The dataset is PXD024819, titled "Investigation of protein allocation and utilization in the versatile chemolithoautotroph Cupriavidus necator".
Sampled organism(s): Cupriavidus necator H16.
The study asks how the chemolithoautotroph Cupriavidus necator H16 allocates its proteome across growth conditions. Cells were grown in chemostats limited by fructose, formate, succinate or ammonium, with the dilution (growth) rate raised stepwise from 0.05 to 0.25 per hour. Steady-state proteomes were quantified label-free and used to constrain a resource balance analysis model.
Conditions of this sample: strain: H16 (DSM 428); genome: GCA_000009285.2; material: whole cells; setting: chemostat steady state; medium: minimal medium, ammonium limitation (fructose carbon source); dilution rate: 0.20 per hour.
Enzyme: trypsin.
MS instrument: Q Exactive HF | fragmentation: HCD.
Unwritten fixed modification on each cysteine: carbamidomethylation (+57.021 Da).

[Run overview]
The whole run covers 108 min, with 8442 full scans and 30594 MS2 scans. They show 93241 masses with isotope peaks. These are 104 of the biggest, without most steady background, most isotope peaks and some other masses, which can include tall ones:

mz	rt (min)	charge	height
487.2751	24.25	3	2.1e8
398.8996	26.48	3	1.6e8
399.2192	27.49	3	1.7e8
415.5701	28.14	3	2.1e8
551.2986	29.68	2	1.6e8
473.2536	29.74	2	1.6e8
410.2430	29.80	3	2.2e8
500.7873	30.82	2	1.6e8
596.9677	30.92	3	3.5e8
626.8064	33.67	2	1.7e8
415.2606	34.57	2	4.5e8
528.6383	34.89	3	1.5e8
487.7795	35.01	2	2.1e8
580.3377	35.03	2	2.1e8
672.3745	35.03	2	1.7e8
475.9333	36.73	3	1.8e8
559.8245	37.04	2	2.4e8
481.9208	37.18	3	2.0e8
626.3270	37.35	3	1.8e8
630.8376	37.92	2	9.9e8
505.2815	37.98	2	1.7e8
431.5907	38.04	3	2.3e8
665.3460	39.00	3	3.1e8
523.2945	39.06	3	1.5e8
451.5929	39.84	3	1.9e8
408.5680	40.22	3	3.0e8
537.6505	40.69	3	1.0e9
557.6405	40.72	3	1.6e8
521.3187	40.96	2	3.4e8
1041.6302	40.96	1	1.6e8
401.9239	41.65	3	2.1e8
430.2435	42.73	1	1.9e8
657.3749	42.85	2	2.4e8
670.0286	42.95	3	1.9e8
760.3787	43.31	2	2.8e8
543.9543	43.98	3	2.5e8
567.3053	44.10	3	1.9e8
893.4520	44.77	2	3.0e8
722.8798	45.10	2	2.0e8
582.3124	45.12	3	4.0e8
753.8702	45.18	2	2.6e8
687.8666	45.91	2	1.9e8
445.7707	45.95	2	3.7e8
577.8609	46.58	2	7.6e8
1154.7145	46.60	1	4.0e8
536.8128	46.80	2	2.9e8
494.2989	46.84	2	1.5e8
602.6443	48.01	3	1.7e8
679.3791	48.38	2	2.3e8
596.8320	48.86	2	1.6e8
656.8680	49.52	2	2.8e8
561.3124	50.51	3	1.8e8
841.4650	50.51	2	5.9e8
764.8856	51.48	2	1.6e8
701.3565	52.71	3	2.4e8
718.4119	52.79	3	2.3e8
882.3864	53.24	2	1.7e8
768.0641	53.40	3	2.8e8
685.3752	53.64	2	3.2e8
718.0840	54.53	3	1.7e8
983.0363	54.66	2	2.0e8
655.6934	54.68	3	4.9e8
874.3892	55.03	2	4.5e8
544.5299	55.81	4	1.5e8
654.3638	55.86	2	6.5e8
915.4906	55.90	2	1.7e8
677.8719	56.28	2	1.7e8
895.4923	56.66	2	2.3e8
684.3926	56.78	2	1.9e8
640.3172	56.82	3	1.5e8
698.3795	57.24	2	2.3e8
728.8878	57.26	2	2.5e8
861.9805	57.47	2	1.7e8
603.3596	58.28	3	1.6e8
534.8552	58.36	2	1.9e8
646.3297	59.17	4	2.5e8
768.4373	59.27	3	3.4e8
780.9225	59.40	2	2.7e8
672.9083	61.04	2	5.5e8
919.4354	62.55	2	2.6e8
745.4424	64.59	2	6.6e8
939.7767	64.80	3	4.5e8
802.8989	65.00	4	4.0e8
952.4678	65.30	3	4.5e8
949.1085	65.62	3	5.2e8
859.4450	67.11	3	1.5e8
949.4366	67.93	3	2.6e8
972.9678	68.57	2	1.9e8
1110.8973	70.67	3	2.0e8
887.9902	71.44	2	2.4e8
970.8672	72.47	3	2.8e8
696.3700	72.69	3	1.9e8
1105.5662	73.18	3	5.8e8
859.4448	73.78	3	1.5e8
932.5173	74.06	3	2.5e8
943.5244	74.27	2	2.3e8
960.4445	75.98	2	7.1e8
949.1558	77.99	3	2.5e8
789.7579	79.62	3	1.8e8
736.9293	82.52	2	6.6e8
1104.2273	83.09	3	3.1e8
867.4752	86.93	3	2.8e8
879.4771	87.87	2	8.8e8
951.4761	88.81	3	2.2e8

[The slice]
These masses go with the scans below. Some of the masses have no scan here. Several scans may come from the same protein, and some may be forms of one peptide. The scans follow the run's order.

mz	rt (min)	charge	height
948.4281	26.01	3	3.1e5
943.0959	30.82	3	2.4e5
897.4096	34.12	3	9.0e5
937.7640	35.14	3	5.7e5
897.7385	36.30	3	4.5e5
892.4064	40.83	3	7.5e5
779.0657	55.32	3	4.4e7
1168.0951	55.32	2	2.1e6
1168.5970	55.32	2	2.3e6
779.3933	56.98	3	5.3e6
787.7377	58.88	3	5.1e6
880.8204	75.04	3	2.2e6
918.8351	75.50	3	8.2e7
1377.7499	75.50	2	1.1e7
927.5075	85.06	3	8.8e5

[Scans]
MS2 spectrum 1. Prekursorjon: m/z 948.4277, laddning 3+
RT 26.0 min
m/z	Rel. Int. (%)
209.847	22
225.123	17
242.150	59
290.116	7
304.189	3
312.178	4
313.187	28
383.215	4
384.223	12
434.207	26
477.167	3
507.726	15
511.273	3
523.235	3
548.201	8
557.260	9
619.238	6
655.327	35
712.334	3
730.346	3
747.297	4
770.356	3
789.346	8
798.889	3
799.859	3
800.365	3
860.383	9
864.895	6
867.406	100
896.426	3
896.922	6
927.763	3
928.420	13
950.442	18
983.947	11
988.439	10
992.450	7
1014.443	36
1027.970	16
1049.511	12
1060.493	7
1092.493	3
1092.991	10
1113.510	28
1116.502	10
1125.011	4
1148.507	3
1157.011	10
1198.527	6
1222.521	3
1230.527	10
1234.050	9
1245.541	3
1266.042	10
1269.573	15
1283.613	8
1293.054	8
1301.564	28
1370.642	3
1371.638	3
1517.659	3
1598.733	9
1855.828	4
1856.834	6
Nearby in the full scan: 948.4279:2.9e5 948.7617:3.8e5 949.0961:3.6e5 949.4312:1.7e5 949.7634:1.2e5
Assigned peaks:
225.123: b2-NH3
242.150: b2
290.116: internal AAM(+15.99)
312.178: y2
313.187: b3
383.215: y3
384.223: b4
434.207: y8^2
477.167: internal AM(+15.99)EE
507.726: y9^2
511.273: y4
557.260: y10^2
655.327: y6
770.356: y7
789.346: b7
860.383: b8
867.406: y8
896.426: y19-CH4SO^2
896.922: y19-CH4SO^2 13C
928.420: y19^2
950.442: y9-CH4SO
988.439: b9
992.450: y20^2
1014.443: y9
1027.970: y21^2
1049.511: y10-CH4SO
1060.493: y22-CH4SO^2
1092.493: y22^2
1113.510: y10
1116.502: b11
1125.011: y23-CH4SO^2
1148.507: y23-NH3^2
1157.011: y23^2
1198.527: y24-CH4SO^2
1230.527: y24^2
1234.050: y25-CH4SO^2
1245.541: b12
1266.042: y25^2
1269.573: y26-CH4SO^2
1283.613: y12
1293.054: y26-NH3^2
1301.564: y26^2
1370.642: y13
1371.638: y13 13C
1598.733: y16
1855.828: y19
1856.834: y19 13C
Possible sequences:
1. LQAAM(+15.99)EEAQGAEGGNSGIVM(+15.99)PDGSQARH 99%
Protein: Protein-export protein SecB (secB, Q0KET5)

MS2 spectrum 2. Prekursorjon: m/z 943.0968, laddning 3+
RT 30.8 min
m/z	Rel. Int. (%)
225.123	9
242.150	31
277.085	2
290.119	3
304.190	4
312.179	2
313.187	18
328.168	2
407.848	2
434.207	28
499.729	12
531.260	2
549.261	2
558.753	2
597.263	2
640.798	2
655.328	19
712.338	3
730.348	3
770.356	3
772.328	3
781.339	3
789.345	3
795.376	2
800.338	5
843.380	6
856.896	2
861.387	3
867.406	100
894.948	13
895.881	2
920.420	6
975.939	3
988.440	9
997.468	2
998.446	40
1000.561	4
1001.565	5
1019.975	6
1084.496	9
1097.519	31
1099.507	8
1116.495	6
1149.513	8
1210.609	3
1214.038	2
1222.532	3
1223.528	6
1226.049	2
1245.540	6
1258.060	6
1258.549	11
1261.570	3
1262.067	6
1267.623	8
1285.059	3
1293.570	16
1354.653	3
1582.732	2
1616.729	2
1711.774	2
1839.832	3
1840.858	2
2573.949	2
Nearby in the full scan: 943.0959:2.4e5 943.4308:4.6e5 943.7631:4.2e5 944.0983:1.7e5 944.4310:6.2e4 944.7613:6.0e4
Relative to scan 1, this peptide measures about 15.99 Da lighter. The peaks in common include scan 1's b9, b11, b12, y2, y6, y7, y8 and y8^2. Shifted by that mass, divided by the ion's charge: that scan's y9 to 998.446, y9^2 to 499.729, y10 to 1097.519, y10^2 to 549.261, y12 to 1267.623.
Assigned peaks:
225.123: b2-NH3
242.150: b2
277.085: internal M(+15.99)E
290.119: internal AAM(+15.99)
312.179: y2
313.187: b3
328.168: y6^2
434.207: y8^2
499.729: y9^2
531.260: b5
549.261: y10^2
655.328: y6
770.356: y7
789.345: b7
867.406: y8
920.420: y19^2
975.939: y20-NH3^2
988.440: b9
998.446: y9
1019.975: y21^2
1084.496: y22^2
1097.519: y10
1116.495: b11
1210.609: y11
1222.532: y24^2
1226.049: y25-CH4SO^2
1245.540: b12
1258.060: y25^2
1261.570: y26-CH4SO^2
1262.067: y26-CH4SO^2 13C
1267.623: y12
1285.059: y26-NH3^2
1293.570: y26^2
1354.653: y13
1582.732: y16
1711.774: y17
1839.832: y19
Possible sequences:
1. LQAAM(+15.99)EEAQGAEGGNSGIVMPDGSQARH 99%
Protein: Protein-export protein SecB (secB, Q0KET5)

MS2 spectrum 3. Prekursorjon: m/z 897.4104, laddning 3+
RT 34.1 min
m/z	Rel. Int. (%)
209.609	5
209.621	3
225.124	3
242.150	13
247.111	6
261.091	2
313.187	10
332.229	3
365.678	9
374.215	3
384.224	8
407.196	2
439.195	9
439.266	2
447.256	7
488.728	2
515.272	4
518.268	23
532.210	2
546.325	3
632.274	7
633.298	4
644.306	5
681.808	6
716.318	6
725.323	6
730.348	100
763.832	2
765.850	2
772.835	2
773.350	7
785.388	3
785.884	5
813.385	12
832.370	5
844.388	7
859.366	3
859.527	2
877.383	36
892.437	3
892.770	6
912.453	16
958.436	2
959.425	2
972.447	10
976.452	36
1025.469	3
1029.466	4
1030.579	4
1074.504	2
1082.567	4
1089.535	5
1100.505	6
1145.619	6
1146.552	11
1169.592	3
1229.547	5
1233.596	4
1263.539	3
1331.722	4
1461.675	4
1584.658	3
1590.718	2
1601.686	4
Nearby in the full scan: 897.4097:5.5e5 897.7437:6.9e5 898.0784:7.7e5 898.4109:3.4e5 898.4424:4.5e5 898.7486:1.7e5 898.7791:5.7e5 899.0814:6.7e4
Compared with scan 2, the neutral mass is about 137.06 Da lighter. Shared peaks include that scan's b2 and b3. Shifted by that mass, divided by the ion's charge: that scan's y6 to 518.268 (y5 here), y7 to 633.298 (y6 here), y8 to 730.348 (y7 here), y8^2 to 365.678 (y7^2 here).
Assigned peaks:
225.124: b2-NH3
242.150: b2
247.111: internal VM(+15.99)
261.091: internal ME
313.187: b3
365.678: y7^2
374.215: y3
384.224: b4
407.196: y8-CH4SO^2
439.195: y8^2
488.728: y9^2
518.268: y5
633.298: y6
644.306: b6
730.348: y7
773.350: b7
813.385: y8-CH4SO
844.388: b8
859.366: y8-H2O
877.383: y8
912.453: y9-CH4SO
958.436: y9-H2O
972.447: b9
976.452: y9
1029.466: b10
1089.535: y10
1100.505: b11
1146.552: y11
1169.592: y12-CH4SO
1229.547: b12
1233.596: y12
1461.675: y15
1584.658: b17-NH3
1590.718: y16
1601.686: b17
Possible sequences:
1. LQAAMEEAQGAEGGNSGIVM(+15.99)PDGSQAR 99%
Protein: Protein-export protein SecB (secB, Q0KET5)

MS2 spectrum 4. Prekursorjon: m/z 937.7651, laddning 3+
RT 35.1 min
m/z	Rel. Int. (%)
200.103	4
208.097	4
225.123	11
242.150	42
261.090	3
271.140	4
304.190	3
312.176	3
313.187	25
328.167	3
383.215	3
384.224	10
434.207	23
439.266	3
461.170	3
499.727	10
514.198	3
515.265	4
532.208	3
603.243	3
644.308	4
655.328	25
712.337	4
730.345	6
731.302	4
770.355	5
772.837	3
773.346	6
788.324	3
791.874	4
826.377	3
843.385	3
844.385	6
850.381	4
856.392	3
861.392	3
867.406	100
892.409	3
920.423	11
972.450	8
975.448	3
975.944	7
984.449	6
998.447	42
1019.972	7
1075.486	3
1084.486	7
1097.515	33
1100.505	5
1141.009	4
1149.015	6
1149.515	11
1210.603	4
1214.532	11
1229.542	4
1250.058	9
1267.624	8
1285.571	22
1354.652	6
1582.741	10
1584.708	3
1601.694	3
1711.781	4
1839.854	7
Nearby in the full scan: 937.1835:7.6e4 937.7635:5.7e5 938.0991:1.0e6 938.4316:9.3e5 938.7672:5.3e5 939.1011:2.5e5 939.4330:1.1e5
Compared with scan 2, the neutral mass is about 16.00 Da lighter. Recurring here: that scan's y12, y13, y16, y17, y19, y19^2, y21^2 and y22^2. Moved by the same mass: that scan's b5 to 515.265, b7 to 773.346, b9 to 972.450, b11 to 1100.505, b12 to 1229.542.
Assigned peaks:
200.103: internal QA
225.123: b2-NH3
242.150: b2
261.090: internal ME
271.140: internal QAA
312.176: y2
313.187: b3
328.167: y6^2
383.215: y3
384.224: b4
434.207: y8^2
461.170: internal AMEE
499.727: y9^2
515.265: b5
644.308: b6
655.328: y6
770.355: y7
773.346: b7
791.874: y16^2
826.377: b8-H2O
844.385: b8
850.381: y8-NH3
856.392: y17^2
867.406: y8
920.423: y19^2
972.450: b9
975.448: y20-H2O^2
975.944: y20-NH3^2
984.449: y20^2
998.447: y9
1019.972: y21^2
1075.486: y22-H2O^2
1084.486: y22^2
1097.515: y10
1100.505: b11
1149.015: y23^2
1149.515: y23^2 13C
1210.603: y11
1214.532: y24^2
1229.542: b12
1250.058: y25^2
1267.624: y12
1285.571: y26^2
1354.652: y13
1582.741: y16
1601.694: b17
1711.781: y17
1839.854: y19
Possible sequences:
1. LQAAMEEAQGAEGGNSGIVMPDGSQARH 99%
Protein: Protein-export protein SecB (secB, Q0KET5)

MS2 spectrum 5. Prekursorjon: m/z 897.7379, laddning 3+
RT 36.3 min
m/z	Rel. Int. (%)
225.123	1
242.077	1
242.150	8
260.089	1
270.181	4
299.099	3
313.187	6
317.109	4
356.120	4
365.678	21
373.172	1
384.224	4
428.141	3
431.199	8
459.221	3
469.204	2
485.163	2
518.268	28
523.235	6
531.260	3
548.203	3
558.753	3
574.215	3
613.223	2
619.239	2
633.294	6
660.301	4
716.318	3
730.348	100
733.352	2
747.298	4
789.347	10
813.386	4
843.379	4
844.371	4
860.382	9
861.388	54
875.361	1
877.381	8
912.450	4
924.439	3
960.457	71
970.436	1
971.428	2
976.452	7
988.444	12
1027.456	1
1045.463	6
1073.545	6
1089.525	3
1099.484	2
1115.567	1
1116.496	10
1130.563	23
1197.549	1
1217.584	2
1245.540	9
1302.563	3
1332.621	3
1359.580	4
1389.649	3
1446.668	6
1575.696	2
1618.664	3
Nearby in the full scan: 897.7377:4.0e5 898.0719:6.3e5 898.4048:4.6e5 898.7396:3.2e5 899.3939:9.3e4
Relative to scan 3, this peptide measures about 0.98 Da heavier. Shared peaks include that scan's b2, b3, b4, y5, y6, y7 and y7^2.
Assigned peaks:
225.123: b2-NH3
242.077: internal GN(+0.98)S-H2O
242.150: b2
260.089: internal GN(+0.98)S
270.181: internal GIV
313.187: b3
317.109: internal GGN(+0.98)S
365.678: y7^2
373.172: internal N(+0.98)SGI
384.224: b4
431.199: y8^2
518.268: y5
531.260: b5
633.294: y6
660.301: b6
730.348: y7
789.347: b7
843.379: y8-H2O
860.382: b8
861.388: y8
924.439: b9-CH4SO
960.457: y9
970.436: b9-H2O
988.444: b9
1027.456: b10-H2O
1045.463: b10
1073.545: y10
1116.496: b11
1130.563: y11
1217.584: y12
1245.540: b12
1302.563: b13
1332.621: y13
1359.580: b14
1389.649: y14
1446.668: y15
1575.696: y16
1618.664: b17
Possible sequences:
1. LQAAM(+15.99)EEAQGAEGGN(+0.98)SGIVMPDGSQAR 98%
Protein: Protein-export protein SecB (secB, Q0KET5)

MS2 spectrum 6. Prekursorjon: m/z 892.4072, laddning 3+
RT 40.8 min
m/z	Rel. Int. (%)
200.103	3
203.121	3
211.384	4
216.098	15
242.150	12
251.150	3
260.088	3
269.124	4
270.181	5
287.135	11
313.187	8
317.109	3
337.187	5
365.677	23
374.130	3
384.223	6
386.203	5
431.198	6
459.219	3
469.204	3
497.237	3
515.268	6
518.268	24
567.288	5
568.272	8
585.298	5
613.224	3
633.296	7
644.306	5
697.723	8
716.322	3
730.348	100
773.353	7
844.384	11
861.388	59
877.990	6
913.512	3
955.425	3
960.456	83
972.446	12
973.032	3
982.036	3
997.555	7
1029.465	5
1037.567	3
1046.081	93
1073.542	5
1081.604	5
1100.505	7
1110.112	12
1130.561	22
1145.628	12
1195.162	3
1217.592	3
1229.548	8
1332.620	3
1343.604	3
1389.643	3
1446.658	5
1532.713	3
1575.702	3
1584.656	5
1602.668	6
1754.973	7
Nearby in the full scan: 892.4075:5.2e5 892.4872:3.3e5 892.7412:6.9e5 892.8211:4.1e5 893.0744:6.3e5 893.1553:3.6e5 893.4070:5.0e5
Compared with scan 5, this peptide measures about 15.99 Da lighter. The peaks in common include scan 5's y9, y10, y11, y12, y13, y14, y15 and y16. Shifted by that mass: that scan's b5 to 515.268, b6 to 644.306, b7 to 773.353, b8 to 844.384, b9 to 972.446.
Assigned peaks:
200.103: internal QA
216.098: internal SQ
242.150: b2
260.088: internal GN(+0.98)S
269.124: internal SQA-H2O
270.181: internal GIV
287.135: internal SQA
313.187: b3
317.109: internal GGN(+0.98)S
365.677: y7^2
384.223: b4
431.198: y8^2
515.268: b5
518.268: y5
633.296: y6
644.306: b6
730.348: y7
773.353: b7
844.384: b8
861.388: y8
955.425: b9-NH3
960.456: y9
972.446: b9
1029.465: b10
1073.542: y10
1100.505: b11
1130.561: y11
1217.592: y12
1229.548: b12
1332.620: y13
1389.643: y14
1446.658: y15
1575.702: y16
1584.656: b17-H2O
1602.668: b17
Possible sequences:
1. LQAAMEEAQGAEGGN(+0.98)SGIVMPDGSQAR 99%
Protein: Protein-export protein SecB (secB, Q0KET5)

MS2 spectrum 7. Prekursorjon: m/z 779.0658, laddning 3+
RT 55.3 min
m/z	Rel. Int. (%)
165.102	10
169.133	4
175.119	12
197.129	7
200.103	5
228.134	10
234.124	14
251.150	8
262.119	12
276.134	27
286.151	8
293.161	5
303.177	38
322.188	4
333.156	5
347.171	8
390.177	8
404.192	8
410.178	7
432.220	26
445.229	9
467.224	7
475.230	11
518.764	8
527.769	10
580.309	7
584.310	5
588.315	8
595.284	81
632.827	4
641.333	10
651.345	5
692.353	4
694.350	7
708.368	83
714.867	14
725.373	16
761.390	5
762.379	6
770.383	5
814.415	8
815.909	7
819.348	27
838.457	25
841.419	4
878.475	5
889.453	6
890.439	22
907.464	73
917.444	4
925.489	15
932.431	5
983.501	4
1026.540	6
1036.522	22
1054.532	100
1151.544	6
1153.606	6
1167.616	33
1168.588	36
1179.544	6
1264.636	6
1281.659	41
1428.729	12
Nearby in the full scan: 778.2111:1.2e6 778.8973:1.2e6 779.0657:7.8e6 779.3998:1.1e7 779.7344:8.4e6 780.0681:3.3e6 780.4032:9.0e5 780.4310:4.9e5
Assigned peaks:
175.119: y1
200.103: internal QA
228.134: internal IN
234.124: internal NF-CO
251.150: internal IH
262.119: internal NF
276.134: b3
286.151: y2-NH3
303.177: y2
322.188: internal AIH
333.156: internal GFQ
347.171: internal FQA
390.177: internal NFQ
404.192: b4
432.220: y3
445.229: y7-H2O^2
467.224: internal HLSE
475.230: b5
518.764: b10-H2O^2
527.769: b10^2
584.310: b11^2
588.315: b6
595.284: y4
641.333: b12^2
708.368: y5
714.867: b13^2
725.373: b7
761.390: y6-H2O
762.379: y6-NH3
770.383: b14-NH3^2
814.415: b15^2
838.457: b8
889.453: y7-H2O
890.439: y7-NH3
907.464: y7
925.489: b9
1026.540: a10
1036.522: b10-H2O
1054.532: b10
1151.544: y9-NH3
1167.616: b11
1264.636: b12-NH3
1281.659: b12
1428.729: b13
Possible sequences:
1. AGFQAIHLSEINFQALYEQR 99%
Protein: Protein-export protein SecB (secB, Q0KET5)

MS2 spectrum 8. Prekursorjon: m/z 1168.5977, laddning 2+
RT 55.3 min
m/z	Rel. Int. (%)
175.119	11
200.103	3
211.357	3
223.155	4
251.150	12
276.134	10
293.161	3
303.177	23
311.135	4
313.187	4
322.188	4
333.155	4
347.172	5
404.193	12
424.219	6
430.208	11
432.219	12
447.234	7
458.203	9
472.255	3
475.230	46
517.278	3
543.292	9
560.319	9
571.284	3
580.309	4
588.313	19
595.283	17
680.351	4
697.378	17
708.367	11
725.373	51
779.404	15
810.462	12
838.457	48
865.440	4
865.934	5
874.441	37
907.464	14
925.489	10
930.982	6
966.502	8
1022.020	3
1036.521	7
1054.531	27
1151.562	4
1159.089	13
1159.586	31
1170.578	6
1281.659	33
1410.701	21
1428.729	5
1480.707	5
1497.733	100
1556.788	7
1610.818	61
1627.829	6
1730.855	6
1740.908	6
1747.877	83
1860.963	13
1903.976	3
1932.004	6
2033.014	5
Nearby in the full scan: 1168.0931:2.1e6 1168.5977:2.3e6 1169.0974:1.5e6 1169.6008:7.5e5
Assigned peaks:
175.119: y1
200.103: internal QA
223.155: internal IH-CO
251.150: internal IH
276.134: b3
303.177: y2
313.187: internal QAI
322.188: internal AIH
333.155: internal GFQ
347.172: internal FQA
404.193: b4
432.219: y3
447.234: a5
458.203: b5-NH3
475.230: b5
560.319: a6
571.284: b6-NH3
588.313: b6
595.283: y4
697.378: a7
708.367: y5
725.373: b7
779.404: y6
810.462: a8
838.457: b8
865.440: y14-H2O^2
865.934: y14-NH3^2
874.441: y14^2
907.464: y7
925.489: b9
930.982: y15^2
966.502: y16^2
1022.020: y17-NH3^2
1036.521: b10-H2O
1054.531: b10
1159.089: prec-H2O^2
1159.586: prec-NH3^2
1281.659: b12
1410.701: y11
1428.729: b13
1480.707: y12-NH3
1497.733: y12
1556.788: b14
1610.818: y13
1627.829: b15
1730.855: y14-NH3
1740.908: b16
1747.877: y14
1860.963: y15
1903.976: b17
1932.004: y16
2033.014: b18
Possible sequences:
1. AGFQAIHLSEINFQALYEQR as its M+1 isotope 99%
Protein: Protein-export protein SecB (secB, Q0KET5)

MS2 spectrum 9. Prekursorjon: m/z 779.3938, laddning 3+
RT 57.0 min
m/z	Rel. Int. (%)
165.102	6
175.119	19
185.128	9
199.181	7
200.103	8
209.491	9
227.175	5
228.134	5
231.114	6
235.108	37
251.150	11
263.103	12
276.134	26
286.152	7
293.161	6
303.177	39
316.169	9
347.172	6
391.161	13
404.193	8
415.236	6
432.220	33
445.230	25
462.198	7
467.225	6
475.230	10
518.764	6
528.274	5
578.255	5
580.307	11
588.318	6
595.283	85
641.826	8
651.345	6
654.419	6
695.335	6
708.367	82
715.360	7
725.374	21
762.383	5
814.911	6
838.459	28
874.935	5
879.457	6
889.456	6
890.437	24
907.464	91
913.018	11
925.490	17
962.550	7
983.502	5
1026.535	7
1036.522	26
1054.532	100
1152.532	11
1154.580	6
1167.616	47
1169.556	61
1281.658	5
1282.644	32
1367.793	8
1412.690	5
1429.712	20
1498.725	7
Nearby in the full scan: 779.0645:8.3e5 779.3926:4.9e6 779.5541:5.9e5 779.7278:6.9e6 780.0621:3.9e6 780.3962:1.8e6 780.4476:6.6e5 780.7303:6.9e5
Assigned peaks: none made
Possible sequences: unassigned

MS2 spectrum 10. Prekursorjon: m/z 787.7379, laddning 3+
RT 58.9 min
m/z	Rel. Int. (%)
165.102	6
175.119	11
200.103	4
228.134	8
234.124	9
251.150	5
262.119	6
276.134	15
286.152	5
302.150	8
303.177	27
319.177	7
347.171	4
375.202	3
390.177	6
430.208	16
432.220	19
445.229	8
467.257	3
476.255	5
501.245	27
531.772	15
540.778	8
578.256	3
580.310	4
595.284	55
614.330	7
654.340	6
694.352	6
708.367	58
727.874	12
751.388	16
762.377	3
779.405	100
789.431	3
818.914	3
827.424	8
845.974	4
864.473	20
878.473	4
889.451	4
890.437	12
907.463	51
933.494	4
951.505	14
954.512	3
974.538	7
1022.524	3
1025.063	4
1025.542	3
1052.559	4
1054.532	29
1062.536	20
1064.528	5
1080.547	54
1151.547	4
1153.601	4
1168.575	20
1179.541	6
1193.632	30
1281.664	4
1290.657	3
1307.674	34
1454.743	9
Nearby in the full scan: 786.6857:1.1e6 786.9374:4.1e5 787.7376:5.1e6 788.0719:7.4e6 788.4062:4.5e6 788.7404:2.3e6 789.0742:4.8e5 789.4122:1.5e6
Relative to scan 7, this peptide measures about 26.02 Da heavier. The peaks in common include that scan's y1, y2, y3, y4, y5 and y7. Moved by the same mass: scan 7's b3 to 302.150, b4 to 430.208, b5 to 501.245, b6 to 614.330, b7 to 751.388.
Assigned peaks:
175.119: y1
200.103: internal QA
228.134: internal IN
234.124: internal NF-CO
251.150: internal IH
262.119: internal NF
276.134: internal FQ
286.152: y2-NH3
302.150: b3
303.177: y2
347.171: internal FQA
375.202: internal INF
390.177: internal NFQ
430.208: b4
432.220: y3
445.229: y7-H2O^2
476.255: b9^2
501.245: b5
531.772: b10-H2O^2
540.778: b10^2
578.256: y4-NH3
595.284: y4
614.330: b6
654.340: b12^2
708.367: y5
727.874: b13^2
751.388: b7
762.377: y6-NH3
779.405: y6
818.914: b15-NH3^2
827.424: b15^2
864.473: b8
889.451: y7-H2O
890.437: y7-NH3
907.463: y7
933.494: b9-H2O
951.505: b9
1052.559: a10
1054.532: y8
1062.536: b10-H2O
1080.547: b10
1151.547: y9-NH3
1168.575: y9
1193.632: b11
1281.664: y10
1290.657: b12-NH3
1307.674: b12
1454.743: b13
Possible sequences:
1. (+26.02)-AGFQAIHLSEINFQALYEQR 65%
2. another sequence or form 35%
Protein: Protein-export protein SecB (secB, Q0KET5), if the peptide is right

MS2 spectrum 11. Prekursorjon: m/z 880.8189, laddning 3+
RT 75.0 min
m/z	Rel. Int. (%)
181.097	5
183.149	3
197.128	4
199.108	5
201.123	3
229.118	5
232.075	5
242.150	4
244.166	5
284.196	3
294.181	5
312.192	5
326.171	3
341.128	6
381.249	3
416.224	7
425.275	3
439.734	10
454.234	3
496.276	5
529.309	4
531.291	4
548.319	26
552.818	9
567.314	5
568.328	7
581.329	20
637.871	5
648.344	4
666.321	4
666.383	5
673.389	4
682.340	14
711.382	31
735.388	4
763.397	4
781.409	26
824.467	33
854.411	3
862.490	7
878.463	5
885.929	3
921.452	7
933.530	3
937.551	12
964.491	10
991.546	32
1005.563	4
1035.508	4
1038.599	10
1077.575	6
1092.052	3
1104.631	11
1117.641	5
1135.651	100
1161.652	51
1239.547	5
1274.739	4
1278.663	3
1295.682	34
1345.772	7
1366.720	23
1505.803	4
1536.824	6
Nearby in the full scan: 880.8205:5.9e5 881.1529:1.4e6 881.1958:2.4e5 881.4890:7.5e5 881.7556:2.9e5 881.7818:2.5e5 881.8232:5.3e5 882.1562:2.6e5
Assigned peaks:
181.097: internal PT-H2O
197.128: b2
199.108: internal PT
201.123: internal VE-CO
229.118: internal VE
232.075: internal AC
242.150: internal QL
284.196: internal LLG
294.181: internal PTI-H2O
312.192: internal PTI
326.171: internal PVE
381.249: internal PLLG
425.275: internal PTIL
531.291: y4-NH3
548.319: y4
567.314: internal PVEQL
568.328: y9^2
648.344: y10^2
666.383: b6
682.340: internal PVEQLD
711.382: y5
763.397: b7-H2O
781.409: b7
824.467: y6
878.463: b8
937.551: y7
991.546: b9
1038.599: y8
1104.631: b10
1117.641: y9-H2O
1135.651: y9
1161.652: b11
1274.739: b12
1278.663: y10-NH3
1295.682: y10
1345.772: b13
1366.720: y11
1505.803: b14
1536.824: y13
Possible sequences:
1. VPVEQLDPLLGIACPTILYPYLR 85%
2. PVVEQLDPLLGIACPTILYPYLR 15%
Protein: Protein-export protein SecB (secB, Q0KET5)

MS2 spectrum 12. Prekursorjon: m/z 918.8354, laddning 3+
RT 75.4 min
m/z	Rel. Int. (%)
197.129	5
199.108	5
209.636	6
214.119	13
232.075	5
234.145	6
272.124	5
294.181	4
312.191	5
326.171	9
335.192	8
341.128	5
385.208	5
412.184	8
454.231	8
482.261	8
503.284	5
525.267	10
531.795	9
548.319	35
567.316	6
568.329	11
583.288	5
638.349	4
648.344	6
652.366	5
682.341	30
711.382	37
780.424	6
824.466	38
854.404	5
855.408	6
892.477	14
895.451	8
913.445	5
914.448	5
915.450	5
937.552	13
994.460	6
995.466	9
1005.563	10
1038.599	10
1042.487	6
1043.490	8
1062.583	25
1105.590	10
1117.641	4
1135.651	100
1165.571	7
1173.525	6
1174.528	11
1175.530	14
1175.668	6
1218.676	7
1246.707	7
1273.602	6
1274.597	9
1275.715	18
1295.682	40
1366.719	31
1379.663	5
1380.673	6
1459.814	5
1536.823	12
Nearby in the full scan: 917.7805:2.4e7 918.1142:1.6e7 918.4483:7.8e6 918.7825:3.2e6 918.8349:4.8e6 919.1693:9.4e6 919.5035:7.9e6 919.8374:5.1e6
Against scan 11, this peptide measures about 114.05 Da heavier. Recurring here: scan 11's y7, y8, y9, y9^2, y10, y10^2, y11 and y13. Shifted by that mass: that scan's b6 to 780.424 (b7 here), b7 to 895.451 (b8 here), b9 to 1105.590 (b10 here), b10 to 1218.676 (b11 here), b13 to 1459.814 (b14 here).
Assigned peaks:
197.129: internal VP
199.108: internal PT
214.119: b2
232.075: internal AC
294.181: internal PTI-H2O
312.191: internal PTI
326.171: internal PVE
454.231: internal PVEQ
548.319: y4
567.316: internal PVEQL
568.329: y9^2
648.344: y10^2
682.341: internal PVEQLD
711.382: y5
780.424: b7
824.466: y6
895.451: b8
937.552: y7
1038.599: y8
1105.590: b10
1117.641: y9-H2O
1135.651: y9
1218.676: b11
1295.682: y10
1366.719: y11
1459.814: b14
1536.823: y13
Possible sequences:
1. NVPVEQLDPLLGIACPTILYPYLR 99%
Protein: Protein-export protein SecB (secB, Q0KET5)

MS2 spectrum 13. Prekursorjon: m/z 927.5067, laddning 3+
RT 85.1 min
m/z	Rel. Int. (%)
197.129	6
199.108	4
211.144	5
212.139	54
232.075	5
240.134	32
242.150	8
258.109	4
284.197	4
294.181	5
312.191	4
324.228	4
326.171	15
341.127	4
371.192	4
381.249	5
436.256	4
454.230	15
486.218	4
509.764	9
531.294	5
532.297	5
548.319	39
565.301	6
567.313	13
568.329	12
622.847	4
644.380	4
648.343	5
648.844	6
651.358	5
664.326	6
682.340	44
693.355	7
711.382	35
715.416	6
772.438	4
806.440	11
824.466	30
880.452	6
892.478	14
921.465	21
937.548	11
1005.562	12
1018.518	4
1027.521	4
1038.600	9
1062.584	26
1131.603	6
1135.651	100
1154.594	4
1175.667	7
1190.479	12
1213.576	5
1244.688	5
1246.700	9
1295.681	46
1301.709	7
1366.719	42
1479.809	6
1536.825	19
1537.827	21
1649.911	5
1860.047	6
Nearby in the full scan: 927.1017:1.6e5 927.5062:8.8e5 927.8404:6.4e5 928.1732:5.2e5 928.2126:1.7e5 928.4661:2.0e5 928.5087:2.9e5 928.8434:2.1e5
Compared with scan 12, this peptide measures about 26.01 Da heavier. The peaks in common include that scan's y7, y8, y9, y9^2, y10, y10^2, y11 and y13. Moved by the same mass: that scan's b2 to 240.134, b7 to 806.440, b8 to 921.465, b10 to 1131.603, b11 to 1244.688.
Assigned peaks:
197.129: internal VP
199.108: internal PT
211.144: internal PL
212.139: a2
232.075: internal AC
240.134: b2
242.150: internal QL
258.109: internal EQ
284.197: internal LLG
294.181: internal PTI-H2O
312.191: internal PTI
324.228: internal PLL
326.171: internal PVE
371.192: internal EQL
381.249: internal PLLG
436.256: b4
454.230: internal PVEQ
486.218: internal EQLD
531.294: y4-NH3
548.319: y4
565.301: b5
567.313: internal PVEQL
568.329: y9^2
648.343: y10^2
648.844: y10^2 13C
682.340: internal PVEQLD
693.355: b6
711.382: y5
806.440: b7
824.466: y6
921.465: b8
937.548: y7
1018.518: b9
1038.600: y8
1131.603: b10
1135.651: y9
1244.688: b11
1295.681: y10
1301.709: b12
1366.719: y11
1479.809: y12
1536.825: y13
1537.827: y13 13C
1649.911: y14
1860.047: y16
Possible sequences:
1. (+26.02)-NVPVEQLDPLLGIACPTILYPYLR 65%
2. another sequence or form 35%
Protein: Protein-export protein SecB (secB, Q0KET5), if the peptide is right

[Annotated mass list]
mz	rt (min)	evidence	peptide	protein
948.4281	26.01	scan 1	LQAAM(+15.99)EEAQGAEGGNSGIVM(+15.99)PDGSQARH	secB
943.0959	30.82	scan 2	LQAAM(+15.99)EEAQGAEGGNSGIVMPDGSQARH	secB
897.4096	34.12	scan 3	LQAAMEEAQGAEGGNSGIVM(+15.99)PDGSQAR	secB
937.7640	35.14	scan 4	LQAAMEEAQGAEGGNSGIVMPDGSQARH	secB
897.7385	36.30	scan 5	LQAAM(+15.99)EEAQGAEGGN(+0.98)SGIVMPDGSQAR	secB
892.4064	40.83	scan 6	LQAAMEEAQGAEGGN(+0.98)SGIVMPDGSQAR	secB
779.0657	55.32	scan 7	AGFQAIHLSEINFQALYEQR	secB
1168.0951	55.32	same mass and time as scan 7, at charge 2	AGFQAIHLSEINFQALYEQR	secB
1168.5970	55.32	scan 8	AGFQAIHLSEINFQALYEQR as its M+1 isotope	secB
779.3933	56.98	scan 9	unknown	-
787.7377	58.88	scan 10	(+26.02)-AGFQAIHLSEINFQALYEQR (uncertain)	secB, if the peptide is right
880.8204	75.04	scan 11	VPVEQLDPLLGIACPTILYPYLR	secB
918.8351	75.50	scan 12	NVPVEQLDPLLGIACPTILYPYLR	secB
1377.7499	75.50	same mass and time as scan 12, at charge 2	NVPVEQLDPLLGIACPTILYPYLR	secB
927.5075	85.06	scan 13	(+26.02)-NVPVEQLDPLLGIACPTILYPYLR (uncertain)	secB, if the peptide is right

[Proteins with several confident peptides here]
- Scans 1, 2, 3, 4, 5, 6, 7, 8, 11 and 12: 5 peptides of Protein-export protein SecB (secB, Q0KET5). These scans cover residues 92-115 and 125-172 of its 172 residues. Scans 10 and 13 may belong here too.